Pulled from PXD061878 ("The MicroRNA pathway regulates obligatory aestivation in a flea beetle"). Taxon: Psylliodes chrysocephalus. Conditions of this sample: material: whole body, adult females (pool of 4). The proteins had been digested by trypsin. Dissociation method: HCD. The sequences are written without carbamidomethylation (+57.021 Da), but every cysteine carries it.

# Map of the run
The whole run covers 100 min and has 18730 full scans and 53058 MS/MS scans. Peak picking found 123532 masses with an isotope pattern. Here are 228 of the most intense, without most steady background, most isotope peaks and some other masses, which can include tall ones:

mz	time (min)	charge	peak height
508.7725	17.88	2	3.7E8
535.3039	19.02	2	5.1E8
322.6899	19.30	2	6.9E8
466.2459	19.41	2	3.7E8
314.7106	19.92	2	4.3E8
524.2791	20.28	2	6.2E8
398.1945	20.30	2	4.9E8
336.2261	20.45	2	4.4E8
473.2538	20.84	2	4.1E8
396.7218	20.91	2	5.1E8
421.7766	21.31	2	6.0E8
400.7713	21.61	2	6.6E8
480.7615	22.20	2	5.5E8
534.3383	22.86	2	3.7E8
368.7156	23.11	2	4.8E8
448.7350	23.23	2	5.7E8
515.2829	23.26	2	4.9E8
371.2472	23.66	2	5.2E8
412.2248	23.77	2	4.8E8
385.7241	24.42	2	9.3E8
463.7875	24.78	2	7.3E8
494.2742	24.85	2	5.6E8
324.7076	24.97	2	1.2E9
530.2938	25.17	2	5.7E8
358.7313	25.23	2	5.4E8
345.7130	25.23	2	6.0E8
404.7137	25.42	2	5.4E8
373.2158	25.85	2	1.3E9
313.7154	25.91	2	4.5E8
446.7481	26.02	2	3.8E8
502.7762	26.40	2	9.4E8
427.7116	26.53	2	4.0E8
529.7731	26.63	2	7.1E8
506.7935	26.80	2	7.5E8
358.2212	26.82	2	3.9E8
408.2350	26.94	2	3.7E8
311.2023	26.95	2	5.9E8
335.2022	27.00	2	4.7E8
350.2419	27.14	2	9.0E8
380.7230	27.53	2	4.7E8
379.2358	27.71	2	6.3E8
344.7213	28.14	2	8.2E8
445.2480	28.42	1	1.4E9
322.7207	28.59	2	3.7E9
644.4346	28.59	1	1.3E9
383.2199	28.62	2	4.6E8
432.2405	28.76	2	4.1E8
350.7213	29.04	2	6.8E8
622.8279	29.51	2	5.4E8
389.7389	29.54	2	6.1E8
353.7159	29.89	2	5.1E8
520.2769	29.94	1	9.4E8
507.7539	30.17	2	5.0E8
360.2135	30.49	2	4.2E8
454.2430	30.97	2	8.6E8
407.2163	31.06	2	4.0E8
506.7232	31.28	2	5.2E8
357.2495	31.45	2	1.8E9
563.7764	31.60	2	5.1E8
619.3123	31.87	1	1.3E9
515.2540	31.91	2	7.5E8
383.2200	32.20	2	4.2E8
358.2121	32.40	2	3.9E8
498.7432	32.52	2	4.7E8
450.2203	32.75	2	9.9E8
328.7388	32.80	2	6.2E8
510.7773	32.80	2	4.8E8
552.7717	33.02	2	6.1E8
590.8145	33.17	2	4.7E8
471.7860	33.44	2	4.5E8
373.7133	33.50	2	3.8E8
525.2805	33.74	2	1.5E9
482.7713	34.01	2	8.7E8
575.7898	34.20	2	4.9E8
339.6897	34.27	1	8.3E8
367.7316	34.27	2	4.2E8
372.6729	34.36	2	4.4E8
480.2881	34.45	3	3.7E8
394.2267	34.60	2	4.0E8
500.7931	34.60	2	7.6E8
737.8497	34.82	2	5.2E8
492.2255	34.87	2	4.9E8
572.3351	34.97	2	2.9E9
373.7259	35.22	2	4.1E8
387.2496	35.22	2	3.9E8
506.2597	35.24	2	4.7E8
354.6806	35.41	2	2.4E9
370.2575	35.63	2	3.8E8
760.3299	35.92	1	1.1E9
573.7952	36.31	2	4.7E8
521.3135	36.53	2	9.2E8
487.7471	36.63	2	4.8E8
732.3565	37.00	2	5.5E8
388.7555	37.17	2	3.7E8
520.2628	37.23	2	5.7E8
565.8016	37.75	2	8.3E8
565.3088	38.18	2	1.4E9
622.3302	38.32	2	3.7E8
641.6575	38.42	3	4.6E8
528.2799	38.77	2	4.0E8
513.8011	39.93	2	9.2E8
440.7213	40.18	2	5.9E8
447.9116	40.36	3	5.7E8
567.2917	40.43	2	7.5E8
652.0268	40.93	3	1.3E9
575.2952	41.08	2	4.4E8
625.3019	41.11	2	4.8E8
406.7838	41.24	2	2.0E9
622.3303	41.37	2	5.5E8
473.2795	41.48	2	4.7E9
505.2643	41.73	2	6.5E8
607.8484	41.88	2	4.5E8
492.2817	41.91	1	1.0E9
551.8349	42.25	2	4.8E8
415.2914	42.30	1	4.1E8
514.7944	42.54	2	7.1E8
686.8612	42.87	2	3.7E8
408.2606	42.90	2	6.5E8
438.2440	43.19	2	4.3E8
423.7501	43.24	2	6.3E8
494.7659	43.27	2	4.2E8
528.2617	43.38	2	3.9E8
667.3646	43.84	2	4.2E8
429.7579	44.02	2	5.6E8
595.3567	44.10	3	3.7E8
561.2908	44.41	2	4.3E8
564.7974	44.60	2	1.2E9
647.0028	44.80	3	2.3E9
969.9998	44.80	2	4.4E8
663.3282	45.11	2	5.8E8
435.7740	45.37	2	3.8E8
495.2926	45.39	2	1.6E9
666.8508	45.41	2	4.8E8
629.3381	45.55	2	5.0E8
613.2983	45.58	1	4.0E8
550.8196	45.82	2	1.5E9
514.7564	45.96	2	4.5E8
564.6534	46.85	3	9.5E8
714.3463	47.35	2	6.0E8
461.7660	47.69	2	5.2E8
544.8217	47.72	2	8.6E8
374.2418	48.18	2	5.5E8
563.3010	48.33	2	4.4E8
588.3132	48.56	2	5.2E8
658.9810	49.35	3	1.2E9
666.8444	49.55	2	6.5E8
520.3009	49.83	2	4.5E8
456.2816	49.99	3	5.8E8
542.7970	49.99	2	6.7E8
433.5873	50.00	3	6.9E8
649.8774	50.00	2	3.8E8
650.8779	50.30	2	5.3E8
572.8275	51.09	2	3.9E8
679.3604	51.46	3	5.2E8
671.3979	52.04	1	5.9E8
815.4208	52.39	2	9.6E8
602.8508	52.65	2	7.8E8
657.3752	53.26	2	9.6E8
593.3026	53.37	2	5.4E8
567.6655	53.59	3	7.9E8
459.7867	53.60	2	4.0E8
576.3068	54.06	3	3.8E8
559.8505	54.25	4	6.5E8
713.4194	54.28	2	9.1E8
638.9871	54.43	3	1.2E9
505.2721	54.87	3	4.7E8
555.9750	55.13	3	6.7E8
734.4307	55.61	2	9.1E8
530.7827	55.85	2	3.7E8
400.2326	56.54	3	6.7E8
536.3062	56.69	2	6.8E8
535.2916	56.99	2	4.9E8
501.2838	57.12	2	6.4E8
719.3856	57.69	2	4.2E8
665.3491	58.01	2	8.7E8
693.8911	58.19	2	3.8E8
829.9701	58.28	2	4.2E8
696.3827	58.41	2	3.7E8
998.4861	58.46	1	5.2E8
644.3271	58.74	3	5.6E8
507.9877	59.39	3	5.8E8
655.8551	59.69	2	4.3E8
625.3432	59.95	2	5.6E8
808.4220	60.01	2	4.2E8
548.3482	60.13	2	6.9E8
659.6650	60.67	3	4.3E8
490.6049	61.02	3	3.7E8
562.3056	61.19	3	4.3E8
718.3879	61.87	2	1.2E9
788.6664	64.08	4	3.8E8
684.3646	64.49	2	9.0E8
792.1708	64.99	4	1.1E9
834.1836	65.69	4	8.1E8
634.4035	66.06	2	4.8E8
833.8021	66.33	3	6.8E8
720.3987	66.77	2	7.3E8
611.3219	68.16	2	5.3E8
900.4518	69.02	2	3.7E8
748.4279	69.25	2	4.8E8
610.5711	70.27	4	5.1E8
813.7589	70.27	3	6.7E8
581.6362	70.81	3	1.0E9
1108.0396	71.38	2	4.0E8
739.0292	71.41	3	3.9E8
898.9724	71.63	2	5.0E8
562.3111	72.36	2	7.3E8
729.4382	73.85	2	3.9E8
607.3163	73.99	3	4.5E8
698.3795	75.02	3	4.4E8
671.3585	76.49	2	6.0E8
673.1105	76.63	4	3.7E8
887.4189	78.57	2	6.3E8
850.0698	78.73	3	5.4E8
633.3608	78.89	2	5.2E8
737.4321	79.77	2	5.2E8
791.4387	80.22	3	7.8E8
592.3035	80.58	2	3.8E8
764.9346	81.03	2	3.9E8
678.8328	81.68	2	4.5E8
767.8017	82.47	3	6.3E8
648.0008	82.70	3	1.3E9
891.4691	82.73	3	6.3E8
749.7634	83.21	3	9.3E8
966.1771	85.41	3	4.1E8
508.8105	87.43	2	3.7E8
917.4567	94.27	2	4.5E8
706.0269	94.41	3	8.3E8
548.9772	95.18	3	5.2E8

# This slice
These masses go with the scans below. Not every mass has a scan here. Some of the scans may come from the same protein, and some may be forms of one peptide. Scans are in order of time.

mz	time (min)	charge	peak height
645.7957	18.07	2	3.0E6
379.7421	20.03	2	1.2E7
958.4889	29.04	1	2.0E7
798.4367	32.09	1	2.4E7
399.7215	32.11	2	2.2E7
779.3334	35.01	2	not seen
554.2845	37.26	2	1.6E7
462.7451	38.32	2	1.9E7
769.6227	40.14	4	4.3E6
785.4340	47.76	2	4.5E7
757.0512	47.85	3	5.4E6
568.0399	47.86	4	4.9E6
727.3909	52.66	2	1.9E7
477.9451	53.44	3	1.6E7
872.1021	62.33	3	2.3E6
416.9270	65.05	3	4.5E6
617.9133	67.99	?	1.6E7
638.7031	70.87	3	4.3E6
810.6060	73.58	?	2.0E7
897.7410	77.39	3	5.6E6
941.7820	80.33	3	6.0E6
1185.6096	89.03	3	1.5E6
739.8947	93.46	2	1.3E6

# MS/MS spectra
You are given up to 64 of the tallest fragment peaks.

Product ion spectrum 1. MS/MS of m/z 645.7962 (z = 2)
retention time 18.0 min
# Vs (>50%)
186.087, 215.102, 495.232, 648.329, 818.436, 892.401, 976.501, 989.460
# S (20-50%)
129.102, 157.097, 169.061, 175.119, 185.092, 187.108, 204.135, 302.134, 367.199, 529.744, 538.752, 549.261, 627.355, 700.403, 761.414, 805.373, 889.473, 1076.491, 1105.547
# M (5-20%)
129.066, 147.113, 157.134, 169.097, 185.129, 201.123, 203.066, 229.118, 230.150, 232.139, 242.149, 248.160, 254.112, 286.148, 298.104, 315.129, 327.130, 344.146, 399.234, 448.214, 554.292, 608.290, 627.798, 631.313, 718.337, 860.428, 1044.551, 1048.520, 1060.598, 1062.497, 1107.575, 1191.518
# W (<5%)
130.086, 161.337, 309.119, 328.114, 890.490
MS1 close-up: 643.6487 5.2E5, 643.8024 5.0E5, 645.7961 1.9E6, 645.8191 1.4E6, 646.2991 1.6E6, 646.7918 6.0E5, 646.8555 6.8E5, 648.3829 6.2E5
Best match: VDSPSSSTYYGK
Chance of being right: 0.99
Not ruled out: none close
Annotated peaks: 129.102 [y1-H2O], 130.086 [y1-NH3], 147.113 [y1], 187.108 [a2], 204.135 [y2], 215.102 [b2], 302.134 [b3], 367.199 [y3], 495.232 [y9++], 529.744 [y10-H2O++], 538.752 [y10++], 631.313 [y5], 718.337 [y6], 805.373 [y7], 892.401 [y8], 989.460 [y9], 1076.491 [y10], 1191.518 [y11]

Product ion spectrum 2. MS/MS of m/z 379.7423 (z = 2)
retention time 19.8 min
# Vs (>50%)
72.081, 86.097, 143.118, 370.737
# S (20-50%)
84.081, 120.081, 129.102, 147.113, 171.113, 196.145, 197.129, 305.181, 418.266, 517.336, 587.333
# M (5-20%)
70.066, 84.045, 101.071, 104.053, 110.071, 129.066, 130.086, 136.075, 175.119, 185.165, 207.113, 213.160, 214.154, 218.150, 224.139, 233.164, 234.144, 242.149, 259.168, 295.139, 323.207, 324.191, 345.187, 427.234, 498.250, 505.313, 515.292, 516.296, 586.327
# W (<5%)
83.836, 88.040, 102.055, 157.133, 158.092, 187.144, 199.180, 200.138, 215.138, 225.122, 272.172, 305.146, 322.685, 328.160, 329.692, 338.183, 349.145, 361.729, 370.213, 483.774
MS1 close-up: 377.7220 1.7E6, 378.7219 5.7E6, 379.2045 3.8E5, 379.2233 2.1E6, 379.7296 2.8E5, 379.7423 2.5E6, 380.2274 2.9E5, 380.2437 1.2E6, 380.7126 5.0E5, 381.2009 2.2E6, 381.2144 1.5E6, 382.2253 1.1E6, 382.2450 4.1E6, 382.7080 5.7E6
Best match: QIVLSAK
Chance of being right: 0.99
Not ruled out: none close
Annotated peaks: 72.081 [immonium V], 84.045 [immonium Q-NH3], 84.081 [immonium K-NH3], 86.097 [immonium L/I], 101.071 [a1], 129.102 [y1-H2O], 130.086 [y1-NH3], 147.113 [y1], 185.165 [int IV-CO], 200.138 [y2-H2O], 213.160 [int IV], 214.154 [a2], 218.150 [y2], 224.139 [b2-H2O], 225.122 [b2-NH3], 242.149 [b2], 259.168 [y5++], 305.181 [y3], 323.207 [b3-H2O], 324.191 [b3-NH3], 370.737 [parent-H2O++], 418.266 [y4], 517.336 [y5]

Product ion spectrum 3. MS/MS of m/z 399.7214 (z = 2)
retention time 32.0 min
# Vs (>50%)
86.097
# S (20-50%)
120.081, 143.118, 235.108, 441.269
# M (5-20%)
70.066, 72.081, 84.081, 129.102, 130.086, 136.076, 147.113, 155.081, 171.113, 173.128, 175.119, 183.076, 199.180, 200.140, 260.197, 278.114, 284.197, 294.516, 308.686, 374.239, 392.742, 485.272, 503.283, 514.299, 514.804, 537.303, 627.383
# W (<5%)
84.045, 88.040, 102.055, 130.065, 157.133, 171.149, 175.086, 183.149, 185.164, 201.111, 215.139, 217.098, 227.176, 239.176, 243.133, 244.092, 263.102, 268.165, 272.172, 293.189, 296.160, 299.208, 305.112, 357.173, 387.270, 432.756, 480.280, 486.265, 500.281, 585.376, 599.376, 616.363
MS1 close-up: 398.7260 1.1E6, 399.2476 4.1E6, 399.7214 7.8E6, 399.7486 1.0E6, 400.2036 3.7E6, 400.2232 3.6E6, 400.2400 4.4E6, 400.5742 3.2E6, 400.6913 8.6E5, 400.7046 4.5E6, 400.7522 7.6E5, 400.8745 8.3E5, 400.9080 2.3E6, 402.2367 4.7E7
Best match: (-17.03)-QALENIK
Chance of being right: 0.98
Not ruled out: none close
Annotated peaks: 84.045 [a1], 84.081 [immonium K-NH3], 86.097 [immonium L/I], 102.055 [immonium E], 129.102 [y1-H2O], 130.086 [y1-NH3], 147.113 [y1], 155.081 [a2], 183.076 [b2], 260.197 [y2], 268.165 [a3], 296.160 [b3], 308.686 [y5++], 374.239 [y3], 485.272 [y4-H2O], 503.283 [y4], 616.363 [y5]

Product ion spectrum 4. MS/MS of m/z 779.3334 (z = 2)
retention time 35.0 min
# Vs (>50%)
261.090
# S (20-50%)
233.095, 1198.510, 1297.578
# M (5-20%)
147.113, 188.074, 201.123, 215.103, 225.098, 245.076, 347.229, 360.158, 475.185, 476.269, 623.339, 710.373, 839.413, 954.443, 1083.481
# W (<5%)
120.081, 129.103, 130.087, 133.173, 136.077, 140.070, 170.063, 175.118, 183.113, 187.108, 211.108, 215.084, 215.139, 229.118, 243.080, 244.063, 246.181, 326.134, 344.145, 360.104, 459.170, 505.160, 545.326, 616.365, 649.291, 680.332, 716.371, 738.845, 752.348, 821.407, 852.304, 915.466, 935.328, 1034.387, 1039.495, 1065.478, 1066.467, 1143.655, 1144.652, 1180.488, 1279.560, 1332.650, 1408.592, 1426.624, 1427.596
Best match: MEVDEDESFETVK
Chance of being right: 0.99
Not ruled out: none close
Annotated peaks: 120.081 [immonium F], 129.103 [y1-H2O], 130.087 [y1-NH3], 147.113 [y1], 183.113 [int TV-H2O], 187.108 [int VD-CO], 201.123 [int TV], 211.108 [int EV-H2O], 215.103 [int VD], 229.118 [int EV], 233.095 [a2], 243.080 [b2-H2O], 245.076 [int DE], 246.181 [y2], 261.090 [b2], 326.134 [int EVD-H2O], 344.145 [int EVD], 347.229 [y3], 360.104 [int DED], 360.158 [b3], 459.170 [int VDED], 475.185 [b4], 476.269 [y4], 623.339 [y5], 649.291 [y11++], 710.373 [y6], 821.407 [y7-H2O], 839.413 [y7], 935.328 [b8], 954.443 [y8], 1065.478 [y9-H2O], 1083.481 [y9], 1198.510 [y10], 1279.560 [y11-H2O], 1297.578 [y11], 1426.624 [y12]

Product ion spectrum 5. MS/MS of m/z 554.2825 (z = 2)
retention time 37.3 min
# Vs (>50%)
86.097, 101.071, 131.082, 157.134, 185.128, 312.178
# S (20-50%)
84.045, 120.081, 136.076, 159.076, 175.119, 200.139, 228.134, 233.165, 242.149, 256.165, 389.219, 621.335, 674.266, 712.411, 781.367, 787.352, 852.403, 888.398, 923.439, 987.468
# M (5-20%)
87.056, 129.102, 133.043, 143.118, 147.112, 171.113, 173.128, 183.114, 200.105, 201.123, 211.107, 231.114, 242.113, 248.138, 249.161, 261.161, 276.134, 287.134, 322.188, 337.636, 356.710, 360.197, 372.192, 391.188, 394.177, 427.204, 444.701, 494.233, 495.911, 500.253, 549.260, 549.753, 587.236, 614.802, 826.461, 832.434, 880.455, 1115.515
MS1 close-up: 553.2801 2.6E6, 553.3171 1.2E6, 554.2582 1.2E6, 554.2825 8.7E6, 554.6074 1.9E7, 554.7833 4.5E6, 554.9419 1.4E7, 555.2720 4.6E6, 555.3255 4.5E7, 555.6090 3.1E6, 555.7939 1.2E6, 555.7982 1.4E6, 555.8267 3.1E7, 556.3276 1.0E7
Best match: ALAACGLEFR
Chance of being right: 0.99
Not ruled out: none close
Annotated peaks: 84.045 [immonium E-H2O], 86.097 [immonium L/I], 120.081 [immonium F], 133.043 [immonium C(cam)], 157.134 [a2], 175.119 [y1], 185.128 [b2], 256.165 [b3], 322.188 [y2], 391.188 [y6++], 621.335 [y5], 781.367 [y6], 852.403 [y7], 923.439 [y8]

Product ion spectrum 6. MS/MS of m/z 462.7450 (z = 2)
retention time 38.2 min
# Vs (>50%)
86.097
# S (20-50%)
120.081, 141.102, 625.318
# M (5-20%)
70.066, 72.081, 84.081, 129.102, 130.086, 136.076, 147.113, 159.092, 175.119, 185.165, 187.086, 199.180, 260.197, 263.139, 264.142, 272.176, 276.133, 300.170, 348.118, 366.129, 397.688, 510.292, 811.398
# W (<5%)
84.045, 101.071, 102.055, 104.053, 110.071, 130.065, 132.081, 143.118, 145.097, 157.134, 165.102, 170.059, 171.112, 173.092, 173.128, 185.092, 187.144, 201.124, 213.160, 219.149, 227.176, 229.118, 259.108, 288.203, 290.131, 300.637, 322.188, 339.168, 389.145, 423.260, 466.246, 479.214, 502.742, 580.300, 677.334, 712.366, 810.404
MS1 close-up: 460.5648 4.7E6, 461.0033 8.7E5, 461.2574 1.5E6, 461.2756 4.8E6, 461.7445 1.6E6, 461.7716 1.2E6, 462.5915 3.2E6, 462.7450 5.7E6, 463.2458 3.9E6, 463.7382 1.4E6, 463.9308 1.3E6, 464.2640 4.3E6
Best match: LWDSYIK
Chance of being right: 0.95
Not ruled out: none close
Annotated peaks: 84.081 [immonium K-NH3], 86.097 [immonium L/I], 129.102 [y1-H2O], 130.086 [y1-NH3], 136.076 [immonium Y], 147.113 [y1], 159.092 [immonium W], 260.197 [y2], 272.176 [a2], 300.170 [b2], 348.118 [int DSY-H2O], 366.129 [int DSY], 389.145 [int WDS], 397.688 [y6-NH3++], 423.260 [y3], 479.214 [int DSYI], 510.292 [y4], 625.318 [y5], 811.398 [y6]

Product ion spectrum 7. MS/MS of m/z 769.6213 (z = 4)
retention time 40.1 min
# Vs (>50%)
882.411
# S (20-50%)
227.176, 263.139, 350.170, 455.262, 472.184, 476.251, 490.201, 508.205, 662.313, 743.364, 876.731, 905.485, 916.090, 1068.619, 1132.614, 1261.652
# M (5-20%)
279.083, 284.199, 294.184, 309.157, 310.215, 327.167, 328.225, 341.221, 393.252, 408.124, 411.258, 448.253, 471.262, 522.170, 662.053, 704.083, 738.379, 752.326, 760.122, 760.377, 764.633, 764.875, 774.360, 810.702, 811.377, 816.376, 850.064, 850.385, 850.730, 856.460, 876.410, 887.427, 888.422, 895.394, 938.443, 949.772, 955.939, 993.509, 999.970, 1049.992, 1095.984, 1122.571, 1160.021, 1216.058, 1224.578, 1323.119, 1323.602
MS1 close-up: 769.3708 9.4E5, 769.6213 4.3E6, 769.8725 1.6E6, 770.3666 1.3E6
Best match: LLTTPTQGYTSHFDNFQEHISSNPPNK with an M+2 precursor
Chance of being right: 0.85
Not ruled out: LLTTPTQ(+0.98)GYTSHFDNFQEHISSNPPNK with an M+1 precursor (confidence 0.10)
A deamidated peptide is hard to tell from a heavier isotope of the unmodified one.
Annotated peaks (best match): 227.176 [b2], 309.157 [int NPP], 310.215 [b3-H2O], 327.167 [int PTQ], 328.225 [b3], 411.258 [b4-H2O], 455.262 [y4], 743.364 [y7], 764.633 [parent-H2O++++], 764.875 [parent-NH3++++], 816.376 [y21+++], 850.064 [y22+++], 856.460 [y8], 882.411 [y23+++], 887.427 [y15++], 916.090 [y24+++], 938.443 [b25+++], 949.772 [y25+++], 955.939 [y16++], 993.509 [y9], 1049.992 [y18++], 1122.571 [y10], 1160.021 [y20++], 1323.119 [y23++]

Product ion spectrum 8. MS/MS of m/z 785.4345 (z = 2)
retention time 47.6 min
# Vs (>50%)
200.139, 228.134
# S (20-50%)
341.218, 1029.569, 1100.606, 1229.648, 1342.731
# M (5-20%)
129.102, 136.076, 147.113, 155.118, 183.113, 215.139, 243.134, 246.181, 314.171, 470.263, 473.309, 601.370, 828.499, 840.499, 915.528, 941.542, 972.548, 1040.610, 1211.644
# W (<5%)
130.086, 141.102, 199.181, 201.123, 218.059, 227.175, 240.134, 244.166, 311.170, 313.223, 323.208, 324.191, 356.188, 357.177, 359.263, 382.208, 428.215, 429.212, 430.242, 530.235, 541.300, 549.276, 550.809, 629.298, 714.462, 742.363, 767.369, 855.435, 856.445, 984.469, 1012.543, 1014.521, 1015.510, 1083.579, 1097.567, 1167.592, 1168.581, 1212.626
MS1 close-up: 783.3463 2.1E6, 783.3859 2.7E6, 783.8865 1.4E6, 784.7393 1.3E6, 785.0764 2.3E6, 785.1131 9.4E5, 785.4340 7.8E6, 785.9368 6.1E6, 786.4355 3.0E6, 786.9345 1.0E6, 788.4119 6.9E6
Best match: NILEAGGSNIQNIVK
Chance of being right: 0.99
Not ruled out: none close
Annotated peaks: 129.102 [y1-H2O], 130.086 [y1-NH3], 147.113 [y1], 199.181 [int IL-CO], 200.139 [a2], 215.139 [int LE-CO], 227.175 [int IL], 228.134 [b2], 243.134 [int LE], 246.181 [y2], 313.223 [a3], 314.171 [int LEA], 323.208 [b3-H2O], 324.191 [b3-NH3], 341.218 [b3], 359.263 [y3], 470.263 [b4], 473.309 [y4], 541.300 [b5], 550.809 [y11++], 601.370 [y5], 828.499 [y7], 915.528 [y8], 972.548 [y9], 1012.543 [y10-NH3], 1029.569 [y10], 1083.579 [y11-NH3], 1097.567 [b11], 1100.606 [y11], 1211.644 [y12-H2O], 1212.626 [y12-NH3], 1229.648 [y12], 1342.731 [y13]

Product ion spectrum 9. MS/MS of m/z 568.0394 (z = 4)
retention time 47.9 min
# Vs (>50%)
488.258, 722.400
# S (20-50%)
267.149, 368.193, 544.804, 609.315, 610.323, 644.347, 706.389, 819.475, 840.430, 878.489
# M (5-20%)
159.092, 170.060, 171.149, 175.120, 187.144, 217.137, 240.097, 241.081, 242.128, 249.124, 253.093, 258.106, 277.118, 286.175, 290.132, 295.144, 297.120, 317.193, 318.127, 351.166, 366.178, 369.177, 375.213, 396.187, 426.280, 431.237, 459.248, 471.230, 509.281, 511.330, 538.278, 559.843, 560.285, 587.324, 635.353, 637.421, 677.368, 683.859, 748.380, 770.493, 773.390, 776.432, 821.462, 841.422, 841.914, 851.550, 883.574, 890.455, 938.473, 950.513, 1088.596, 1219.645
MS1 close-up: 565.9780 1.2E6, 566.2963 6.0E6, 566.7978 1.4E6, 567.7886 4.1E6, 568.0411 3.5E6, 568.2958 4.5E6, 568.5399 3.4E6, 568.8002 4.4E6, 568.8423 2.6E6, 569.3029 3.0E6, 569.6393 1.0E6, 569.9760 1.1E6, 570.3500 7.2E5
Best match: KPNLHLQWAMFEEGVGNAAR with an M+1 precursor
Chance of being right: 0.99
Not ruled out: none close
Annotated peaks: 159.092 [immonium W], 175.120 [y1], 317.193 [y3], 431.237 [y4], 471.230 [y5-NH3], 488.258 [y5], 509.281 [b8++], 544.804 [b9++], 587.324 [y6], 610.323 [b10++], 644.347 [y7], 683.859 [b11++], 748.380 [b12++], 773.390 [y8], 841.422 [b14++], 1088.596 [b9], 1219.645 [b10]

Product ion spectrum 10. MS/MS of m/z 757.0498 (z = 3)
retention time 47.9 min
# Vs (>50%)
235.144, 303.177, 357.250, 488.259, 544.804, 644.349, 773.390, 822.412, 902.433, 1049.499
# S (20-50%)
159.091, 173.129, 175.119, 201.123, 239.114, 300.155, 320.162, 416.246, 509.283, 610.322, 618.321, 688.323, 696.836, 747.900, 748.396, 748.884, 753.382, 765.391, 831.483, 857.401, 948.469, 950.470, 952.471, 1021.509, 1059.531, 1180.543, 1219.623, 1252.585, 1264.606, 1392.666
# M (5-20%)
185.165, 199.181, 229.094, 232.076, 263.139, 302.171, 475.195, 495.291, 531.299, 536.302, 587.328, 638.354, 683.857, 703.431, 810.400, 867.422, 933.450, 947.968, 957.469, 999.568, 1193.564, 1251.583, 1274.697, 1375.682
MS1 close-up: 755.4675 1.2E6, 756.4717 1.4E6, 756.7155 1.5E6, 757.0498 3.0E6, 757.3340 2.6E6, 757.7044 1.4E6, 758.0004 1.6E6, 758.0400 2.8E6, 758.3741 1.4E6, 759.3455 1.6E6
Best match: KPNLHLQWAMFEEGVGNAAR with an M+1 precursor
Chance of being right: 0.99
Not ruled out: none close
Annotated peaks: 159.091 [immonium W], 175.119 [y1], 416.246 [b7++], 488.259 [y5], 509.283 [b8++], 544.804 [b9++], 587.328 [y6], 610.322 [b10++], 644.349 [y7], 683.857 [b11++], 703.431 [b6], 773.390 [y8], 831.483 [b7], 902.433 [y9], 1049.499 [y10], 1180.543 [y11], 1251.583 [y12], 1252.585 [y12 isotope]

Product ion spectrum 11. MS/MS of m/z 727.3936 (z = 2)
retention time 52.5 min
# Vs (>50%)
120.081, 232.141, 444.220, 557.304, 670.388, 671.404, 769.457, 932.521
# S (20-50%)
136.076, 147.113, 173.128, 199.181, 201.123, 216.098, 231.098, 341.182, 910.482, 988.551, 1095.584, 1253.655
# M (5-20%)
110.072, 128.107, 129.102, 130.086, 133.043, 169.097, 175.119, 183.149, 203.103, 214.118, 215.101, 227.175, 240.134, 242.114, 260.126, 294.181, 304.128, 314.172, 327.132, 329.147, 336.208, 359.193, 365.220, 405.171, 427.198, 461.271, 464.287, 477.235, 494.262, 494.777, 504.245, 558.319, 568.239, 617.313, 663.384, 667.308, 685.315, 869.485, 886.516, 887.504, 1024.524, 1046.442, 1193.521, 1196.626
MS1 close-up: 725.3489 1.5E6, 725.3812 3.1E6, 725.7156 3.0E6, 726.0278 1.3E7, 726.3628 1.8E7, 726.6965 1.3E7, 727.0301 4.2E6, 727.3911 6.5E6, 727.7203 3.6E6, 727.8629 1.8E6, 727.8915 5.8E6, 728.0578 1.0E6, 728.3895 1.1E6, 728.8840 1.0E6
Best match: VTGTYYVLLPDGR
Chance of being right: 0.90
Not ruled out: none close
Annotated peaks: 136.076 [immonium Y], 173.128 [a2], 175.119 [y1], 199.181 [int LL-CO], 201.123 [b2], 227.175 [int LL], 232.141 [y2], 240.134 [b3-H2O], 242.114 [int TGT-H2O], 260.126 [int TGT], 327.132 [int YY], 341.182 [b4-H2O], 359.193 [b4], 427.198 [y4-NH3], 444.220 [y4], 504.245 [b5-H2O], 557.304 [y5], 667.308 [b6-H2O], 670.388 [y6], 685.315 [b6], 769.457 [y7], 932.521 [y8], 1095.584 [y9], 1196.626 [y10], 1253.655 [y11]
Likely co-fragmented peptide: VDNTNPYWVAFK/2 at m/z 727.36, with 147.113 [y1], 215.101 [b2], 294.181 [y2], 329.147 [b3], 365.220 [y3], 464.287 [y4], 910.482 [y7], 1024.524 [y8]

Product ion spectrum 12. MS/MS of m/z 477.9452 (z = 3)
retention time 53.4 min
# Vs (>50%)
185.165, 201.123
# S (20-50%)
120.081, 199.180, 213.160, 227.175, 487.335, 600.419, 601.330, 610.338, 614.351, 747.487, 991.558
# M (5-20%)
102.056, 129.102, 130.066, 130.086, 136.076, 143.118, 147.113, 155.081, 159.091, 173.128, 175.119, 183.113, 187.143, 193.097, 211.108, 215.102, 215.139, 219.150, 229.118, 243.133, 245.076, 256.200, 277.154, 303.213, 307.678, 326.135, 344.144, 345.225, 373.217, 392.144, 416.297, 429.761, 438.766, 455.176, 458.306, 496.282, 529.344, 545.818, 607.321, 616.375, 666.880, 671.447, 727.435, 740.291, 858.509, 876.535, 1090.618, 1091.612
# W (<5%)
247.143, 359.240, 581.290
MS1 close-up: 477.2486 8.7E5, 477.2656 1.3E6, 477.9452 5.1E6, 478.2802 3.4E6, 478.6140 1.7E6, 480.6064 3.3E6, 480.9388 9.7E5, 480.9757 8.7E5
Best match: VIEVDEFLALRK
Chance of being right: 0.99
Not ruled out: none close
Annotated peaks: 102.056 [immonium E], 120.081 [immonium F], 129.102 [y1-H2O], 130.086 [y1-NH3], 147.113 [y1], 185.165 [a2], 201.123 [int EV-CO], 211.108 [int EV-H2O], 213.160 [b2], 215.102 [int VD], 215.139 [int IE-CO], 229.118 [int EV], 243.133 [int IE], 245.076 [int DE], 303.213 [y2], 326.135 [int EVD-H2O], 344.144 [int EVD], 392.144 [int DEF], 416.297 [y3], 429.761 [y7-H2O++], 438.766 [y7++], 487.335 [y4], 496.282 [y8++], 545.818 [y9++], 600.419 [y5], 601.330 [y10-H2O++], 610.338 [y10++], 666.880 [y11++], 747.487 [y6], 876.535 [y7], 991.558 [y8], 1090.618 [y9]

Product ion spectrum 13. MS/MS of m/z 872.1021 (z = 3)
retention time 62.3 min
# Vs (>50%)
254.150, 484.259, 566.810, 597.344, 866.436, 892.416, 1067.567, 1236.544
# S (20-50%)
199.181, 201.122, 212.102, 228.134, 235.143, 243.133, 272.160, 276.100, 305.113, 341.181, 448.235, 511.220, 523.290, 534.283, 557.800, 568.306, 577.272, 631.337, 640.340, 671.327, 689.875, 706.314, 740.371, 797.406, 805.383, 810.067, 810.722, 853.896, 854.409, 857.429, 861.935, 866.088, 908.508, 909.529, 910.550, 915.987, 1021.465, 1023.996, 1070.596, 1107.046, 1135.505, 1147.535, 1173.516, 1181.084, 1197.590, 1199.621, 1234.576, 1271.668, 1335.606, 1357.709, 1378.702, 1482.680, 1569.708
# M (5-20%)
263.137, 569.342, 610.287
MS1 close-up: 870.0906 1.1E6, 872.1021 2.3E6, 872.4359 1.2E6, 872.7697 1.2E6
Best match: PGVSNLINIHSFVTNESVEEICR
Chance of being right: 0.99
Not ruled out: none close
Annotated peaks: 201.122 [int VT], 228.134 [int NL], 243.133 [int EI], 254.150 [b3], 341.181 [b4], 448.235 [y3], 523.290 [b10++], 557.800 [b11-H2O++], 566.810 [b11++], 568.306 [b6], 577.272 [y4], 631.337 [b12-H2O++], 640.340 [b12++], 689.875 [b13++], 706.314 [y5], 805.383 [y6], 853.896 [y14++], 861.935 [b16++], 866.088 [parent-H2O+++], 866.436 [parent-NH3+++], 892.416 [y7], 908.508 [b9], 1021.465 [y8], 1023.996 [y17++], 1135.505 [y9], 1181.084 [y20++], 1236.544 [y10], 1335.606 [y11], 1482.680 [y12], 1569.708 [y13]

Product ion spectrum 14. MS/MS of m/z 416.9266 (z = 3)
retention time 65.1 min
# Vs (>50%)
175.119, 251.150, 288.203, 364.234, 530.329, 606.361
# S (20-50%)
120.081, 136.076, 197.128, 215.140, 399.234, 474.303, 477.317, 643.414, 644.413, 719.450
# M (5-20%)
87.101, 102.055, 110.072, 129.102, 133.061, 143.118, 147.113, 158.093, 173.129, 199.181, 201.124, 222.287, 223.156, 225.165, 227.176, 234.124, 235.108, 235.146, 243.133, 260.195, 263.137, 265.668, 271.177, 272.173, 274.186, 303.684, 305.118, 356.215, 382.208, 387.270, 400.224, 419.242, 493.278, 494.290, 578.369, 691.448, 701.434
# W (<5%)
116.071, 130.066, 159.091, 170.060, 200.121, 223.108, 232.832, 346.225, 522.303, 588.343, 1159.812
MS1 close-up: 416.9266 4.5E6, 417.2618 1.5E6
Best match: LHLLELIELR
Chance of being right: 0.99
Not ruled out: none close
Annotated peaks: 102.055 [immonium E], 110.072 [immonium H], 158.093 [y1-NH3], 175.119 [y1], 199.181 [int LL-CO], 200.121 [y3-H2O++], 215.140 [int LE-CO], 223.156 [a2], 227.176 [int LL], 243.133 [int LE], 251.150 [b2], 265.668 [y4++], 271.177 [y2-NH3], 288.203 [y2], 303.684 [b5++], 346.225 [b3-H2O], 356.215 [int LLE], 364.234 [b3], 399.234 [y3-H2O], 477.317 [b4], 493.278 [int HLLE], 530.329 [y4], 578.369 [a5], 606.361 [b5], 643.414 [y5], 691.448 [a6], 701.434 [b6-H2O], 719.450 [b6]

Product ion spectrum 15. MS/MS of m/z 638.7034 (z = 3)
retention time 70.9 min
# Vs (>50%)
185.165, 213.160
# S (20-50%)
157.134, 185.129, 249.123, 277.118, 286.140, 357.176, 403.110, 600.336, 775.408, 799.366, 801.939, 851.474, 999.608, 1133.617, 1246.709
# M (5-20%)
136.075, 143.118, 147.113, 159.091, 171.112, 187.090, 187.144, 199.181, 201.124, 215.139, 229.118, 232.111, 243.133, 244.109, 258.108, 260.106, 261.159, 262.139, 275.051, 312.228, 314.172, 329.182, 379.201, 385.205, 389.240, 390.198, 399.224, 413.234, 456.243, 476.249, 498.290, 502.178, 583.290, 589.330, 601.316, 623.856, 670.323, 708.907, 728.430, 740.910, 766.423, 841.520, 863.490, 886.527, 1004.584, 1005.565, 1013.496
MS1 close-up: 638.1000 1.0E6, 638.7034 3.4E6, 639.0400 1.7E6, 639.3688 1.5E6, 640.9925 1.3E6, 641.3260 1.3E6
Best match: LVVADAVIEYLKPIQDK
Chance of being right: 0.99
Not ruled out: none close
Annotated peaks: 136.075 [immonium Y], 143.118 [int VA-CO], 147.113 [y1], 171.112 [int VA], 185.165 [a2], 187.090 [y3-NH3++], 213.160 [b2], 215.139 [int IE-CO], 243.133 [int IE], 258.108 [int ADA], 262.139 [y2], 286.140 [int VAD], 312.228 [b3], 357.176 [int IQD], 390.198 [y3], 399.224 [int DAVI], 498.290 [b5], 600.336 [y5], 623.856 [y10++], 708.907 [y12++], 728.430 [y6], 766.423 [y13++], 801.939 [y14++], 841.520 [y7], 851.474 [y15++], 1004.584 [y8], 1133.617 [y9], 1246.709 [y10]

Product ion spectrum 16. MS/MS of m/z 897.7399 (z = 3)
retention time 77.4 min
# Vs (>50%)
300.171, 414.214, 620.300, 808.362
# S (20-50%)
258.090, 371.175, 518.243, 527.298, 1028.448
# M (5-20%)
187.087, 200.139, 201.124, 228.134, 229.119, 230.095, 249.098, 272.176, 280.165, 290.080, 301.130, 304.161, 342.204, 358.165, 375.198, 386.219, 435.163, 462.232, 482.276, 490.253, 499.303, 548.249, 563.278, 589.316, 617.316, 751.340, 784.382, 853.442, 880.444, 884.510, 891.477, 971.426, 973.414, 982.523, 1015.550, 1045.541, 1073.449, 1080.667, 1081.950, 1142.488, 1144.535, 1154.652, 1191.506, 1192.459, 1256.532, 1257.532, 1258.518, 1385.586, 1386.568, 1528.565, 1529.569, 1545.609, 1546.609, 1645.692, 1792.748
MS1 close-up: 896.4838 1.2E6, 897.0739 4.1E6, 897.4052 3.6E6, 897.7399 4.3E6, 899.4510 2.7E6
Best match: unknown
Seems to contain ions of: LWNIPCIFVCENNGYGMGTSAER/3 at m/z 896.74, with 300.171 [b2], 304.161 [y2], 375.198 [y3], 414.214 [b3], 462.232 [y4], 527.298 [b4], 563.278 [y5], 620.300 [y6], 751.340 [y7], 784.382 [b6], 808.362 [y8], 971.426 [y9], 1028.448 [y10], 1142.488 [y11], 1256.532 [y12], 1545.609 [y14]

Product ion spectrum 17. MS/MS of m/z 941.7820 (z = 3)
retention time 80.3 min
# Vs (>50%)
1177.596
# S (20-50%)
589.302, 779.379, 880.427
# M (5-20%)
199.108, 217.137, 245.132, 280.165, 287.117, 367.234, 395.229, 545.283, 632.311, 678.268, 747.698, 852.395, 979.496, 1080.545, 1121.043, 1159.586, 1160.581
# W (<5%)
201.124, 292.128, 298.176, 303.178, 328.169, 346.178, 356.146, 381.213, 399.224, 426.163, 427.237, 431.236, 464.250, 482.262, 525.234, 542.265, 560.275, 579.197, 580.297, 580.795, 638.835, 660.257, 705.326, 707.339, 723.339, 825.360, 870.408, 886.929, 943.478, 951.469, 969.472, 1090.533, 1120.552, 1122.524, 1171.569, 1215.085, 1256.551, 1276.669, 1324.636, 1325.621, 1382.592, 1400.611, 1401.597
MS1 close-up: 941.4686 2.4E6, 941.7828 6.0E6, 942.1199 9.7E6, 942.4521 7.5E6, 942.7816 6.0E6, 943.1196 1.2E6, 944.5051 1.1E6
Best match: LMTVDYFVDGDSGFVPTVTFSNQQR
Chance of being right: 0.99
Not ruled out: none close
Annotated peaks: 199.108 [int PT], 201.124 [int TV], 217.137 [a2], 245.132 [b2], 280.165 [int VPT-H2O], 292.128 [int SGF], 298.176 [int VPT], 303.178 [y2], 328.169 [b3-H2O], 346.178 [b3], 399.224 [int PTVT], 426.163 [int DYF], 427.237 [b4-H2O], 431.236 [y3], 525.234 [int VDYF], 542.265 [b5-H2O], 545.283 [y4], 560.275 [b5], 580.297 [y10-H2O++], 580.795 [y10-H2O++ isotope], 589.302 [y10++], 632.311 [y5], 638.835 [y11++], 705.326 [b6-H2O], 723.339 [b6], 779.379 [y6], 852.395 [b7-H2O], 870.408 [b7], 880.427 [y7], 951.469 [b8-H2O], 969.472 [b8], 979.496 [y8], 1080.545 [y9], 1159.586 [y10-H2O], 1160.581 [y10-H2O isotope], 1177.596 [y10], 1256.551 [b11], 1276.669 [y11], 1382.592 [b13-H2O], 1400.611 [b13]

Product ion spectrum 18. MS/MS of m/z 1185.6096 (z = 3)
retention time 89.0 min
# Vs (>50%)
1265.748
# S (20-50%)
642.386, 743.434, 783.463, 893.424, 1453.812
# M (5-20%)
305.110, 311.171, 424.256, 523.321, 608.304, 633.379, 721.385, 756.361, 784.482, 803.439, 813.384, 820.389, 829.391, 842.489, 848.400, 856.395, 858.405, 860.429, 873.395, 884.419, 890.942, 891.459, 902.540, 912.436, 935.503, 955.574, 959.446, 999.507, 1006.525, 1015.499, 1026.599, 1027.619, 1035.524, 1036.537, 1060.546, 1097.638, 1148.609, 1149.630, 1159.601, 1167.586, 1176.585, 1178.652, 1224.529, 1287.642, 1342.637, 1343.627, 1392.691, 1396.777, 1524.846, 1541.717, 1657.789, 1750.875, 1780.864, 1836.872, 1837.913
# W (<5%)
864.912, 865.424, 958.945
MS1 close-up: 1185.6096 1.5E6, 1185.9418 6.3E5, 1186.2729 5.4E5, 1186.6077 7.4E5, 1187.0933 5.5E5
Best match: unknown

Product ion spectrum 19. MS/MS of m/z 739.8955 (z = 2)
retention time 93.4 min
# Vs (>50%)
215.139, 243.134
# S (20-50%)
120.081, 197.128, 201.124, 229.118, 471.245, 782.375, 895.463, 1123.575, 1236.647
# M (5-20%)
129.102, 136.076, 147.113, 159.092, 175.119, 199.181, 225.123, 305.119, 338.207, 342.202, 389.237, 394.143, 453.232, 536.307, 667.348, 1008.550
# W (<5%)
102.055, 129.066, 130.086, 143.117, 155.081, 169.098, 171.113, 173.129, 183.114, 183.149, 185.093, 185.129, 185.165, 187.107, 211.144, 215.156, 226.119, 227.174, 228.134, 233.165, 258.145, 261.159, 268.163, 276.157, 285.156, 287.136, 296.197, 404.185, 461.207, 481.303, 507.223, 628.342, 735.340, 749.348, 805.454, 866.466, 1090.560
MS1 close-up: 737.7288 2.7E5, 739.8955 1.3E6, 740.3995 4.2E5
Best match: EIIDIIDMFLEK
Chance of being right: 0.99
Not ruled out: none close
Annotated peaks: 102.055 [a1], 120.081 [immonium F], 129.102 [y1-H2O], 130.086 [y1-NH3], 147.113 [y1], 199.181 [int II-CO], 201.124 [int ID-CO], 215.139 [a2], 225.123 [b2-H2O], 227.174 [int II], 229.118 [int ID], 233.165 [int FL-CO], 243.134 [b2], 258.145 [y2-H2O], 261.159 [int FL], 276.157 [y2], 338.207 [b3-H2O], 342.202 [int IID], 389.237 [y3], 394.143 [int DMF], 453.232 [b4-H2O], 471.245 [b4], 507.223 [int IDMF], 536.307 [y4], 667.348 [y5], 782.375 [y6], 895.463 [y7], 1008.550 [y8], 1090.560 [b9], 1123.575 [y9], 1236.647 [y10]

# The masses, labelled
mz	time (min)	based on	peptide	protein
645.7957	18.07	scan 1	VDSPSSSTYYGK	Uncharacterized protein (A0A9P0CLK8)
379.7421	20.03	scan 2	QIVLSAK	Uncharacterized protein (A0A9P0D7K9)
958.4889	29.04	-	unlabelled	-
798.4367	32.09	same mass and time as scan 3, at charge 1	(-17.03)-QALENIK	Uncharacterized protein (A0A9P0D7K9)
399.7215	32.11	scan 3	(-17.03)-QALENIK	Uncharacterized protein (A0A9P0D7K9)
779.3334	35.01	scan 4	MEVDEDESFETVK	Pre-mRNA-processing factor 39 (A0A9P0D548)
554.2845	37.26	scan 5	ALAACGLEFR	Pre-mRNA-processing factor 39 (A0A9P0D548)
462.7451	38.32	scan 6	LWDSYIK	Pre-mRNA-processing factor 39 (A0A9P0D548)
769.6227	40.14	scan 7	LLTTPTQGYTSHFDNFQEHISSNPPNK with an M+2 precursor	Pre-mRNA-processing factor 39 (A0A9P0D548)
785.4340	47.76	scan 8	NILEAGGSNIQNIVK	Uncharacterized protein (A0A9P0D7K9)
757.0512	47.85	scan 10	KPNLHLQWAMFEEGVGNAAR with an M+1 precursor	Pre-mRNA-processing factor 39 (A0A9P0D548)
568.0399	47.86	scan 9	KPNLHLQWAMFEEGVGNAAR with an M+1 precursor	Pre-mRNA-processing factor 39 (A0A9P0D548)
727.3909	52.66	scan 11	VTGTYYVLLPDGR	Uncharacterized protein (A0A9P0CLK8)
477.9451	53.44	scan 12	VIEVDEFLALRK	Pre-mRNA-processing factor 39 (A0A9P0D548)
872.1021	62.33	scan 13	PGVSNLINIHSFVTNESVEEICR	Tryptophan--tRNA ligase, mitochondrial (A0A9P0GF42)
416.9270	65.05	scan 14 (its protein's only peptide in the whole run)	LHLLELIELR	K Homology domain-containing protein (A0A9P0CTP5) (rests on one peptide)
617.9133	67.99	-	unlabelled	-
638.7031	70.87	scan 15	LVVADAVIEYLKPIQDK	Tryptophan--tRNA ligase, mitochondrial (A0A9P0GF42)
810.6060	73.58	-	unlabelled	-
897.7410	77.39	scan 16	unlabelled	-
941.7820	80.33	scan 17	LMTVDYFVDGDSGFVPTVTFSNQQR	Uncharacterized protein (A0A9P0CLK8)
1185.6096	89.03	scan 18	unlabelled	-
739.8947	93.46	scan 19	EIIDIIDMFLEK	Pre-mRNA-processing factor 39 (A0A9P0D548)

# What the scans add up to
- Scans 1, 11 and 17: 3 peptides of Uncharacterized protein (PSYICH_LOCUS3268, A0A9P0CLK8). These scans cover residues 122-133 and 143-180 of its 182 residues.
- Scans 2, 3 and 8: 3 peptides of Uncharacterized protein (PSYICH_LOCUS15705, A0A9P0D7K9). These scans cover residues 7-13 and 57-78 of its 137 residues.
- Scans 4, 5, 6, 7, 9, 10, 12 and 19: 7 peptides of Pre-mRNA-processing factor 39 (PSYICH_LOCUS14912, A0A9P0D548). These scans cover residues 139-151, 671-680, 684-690, 708-746, 901-920 and 1028-1039 of its 1185 residues.
- Scans 13 and 15: 2 peptides of Tryptophan--tRNA ligase, mitochondrial (PSYICH_LOCUS8530, A0A9P0GF42). These scans cover residues 268-290 and 302-318 of its 371 residues.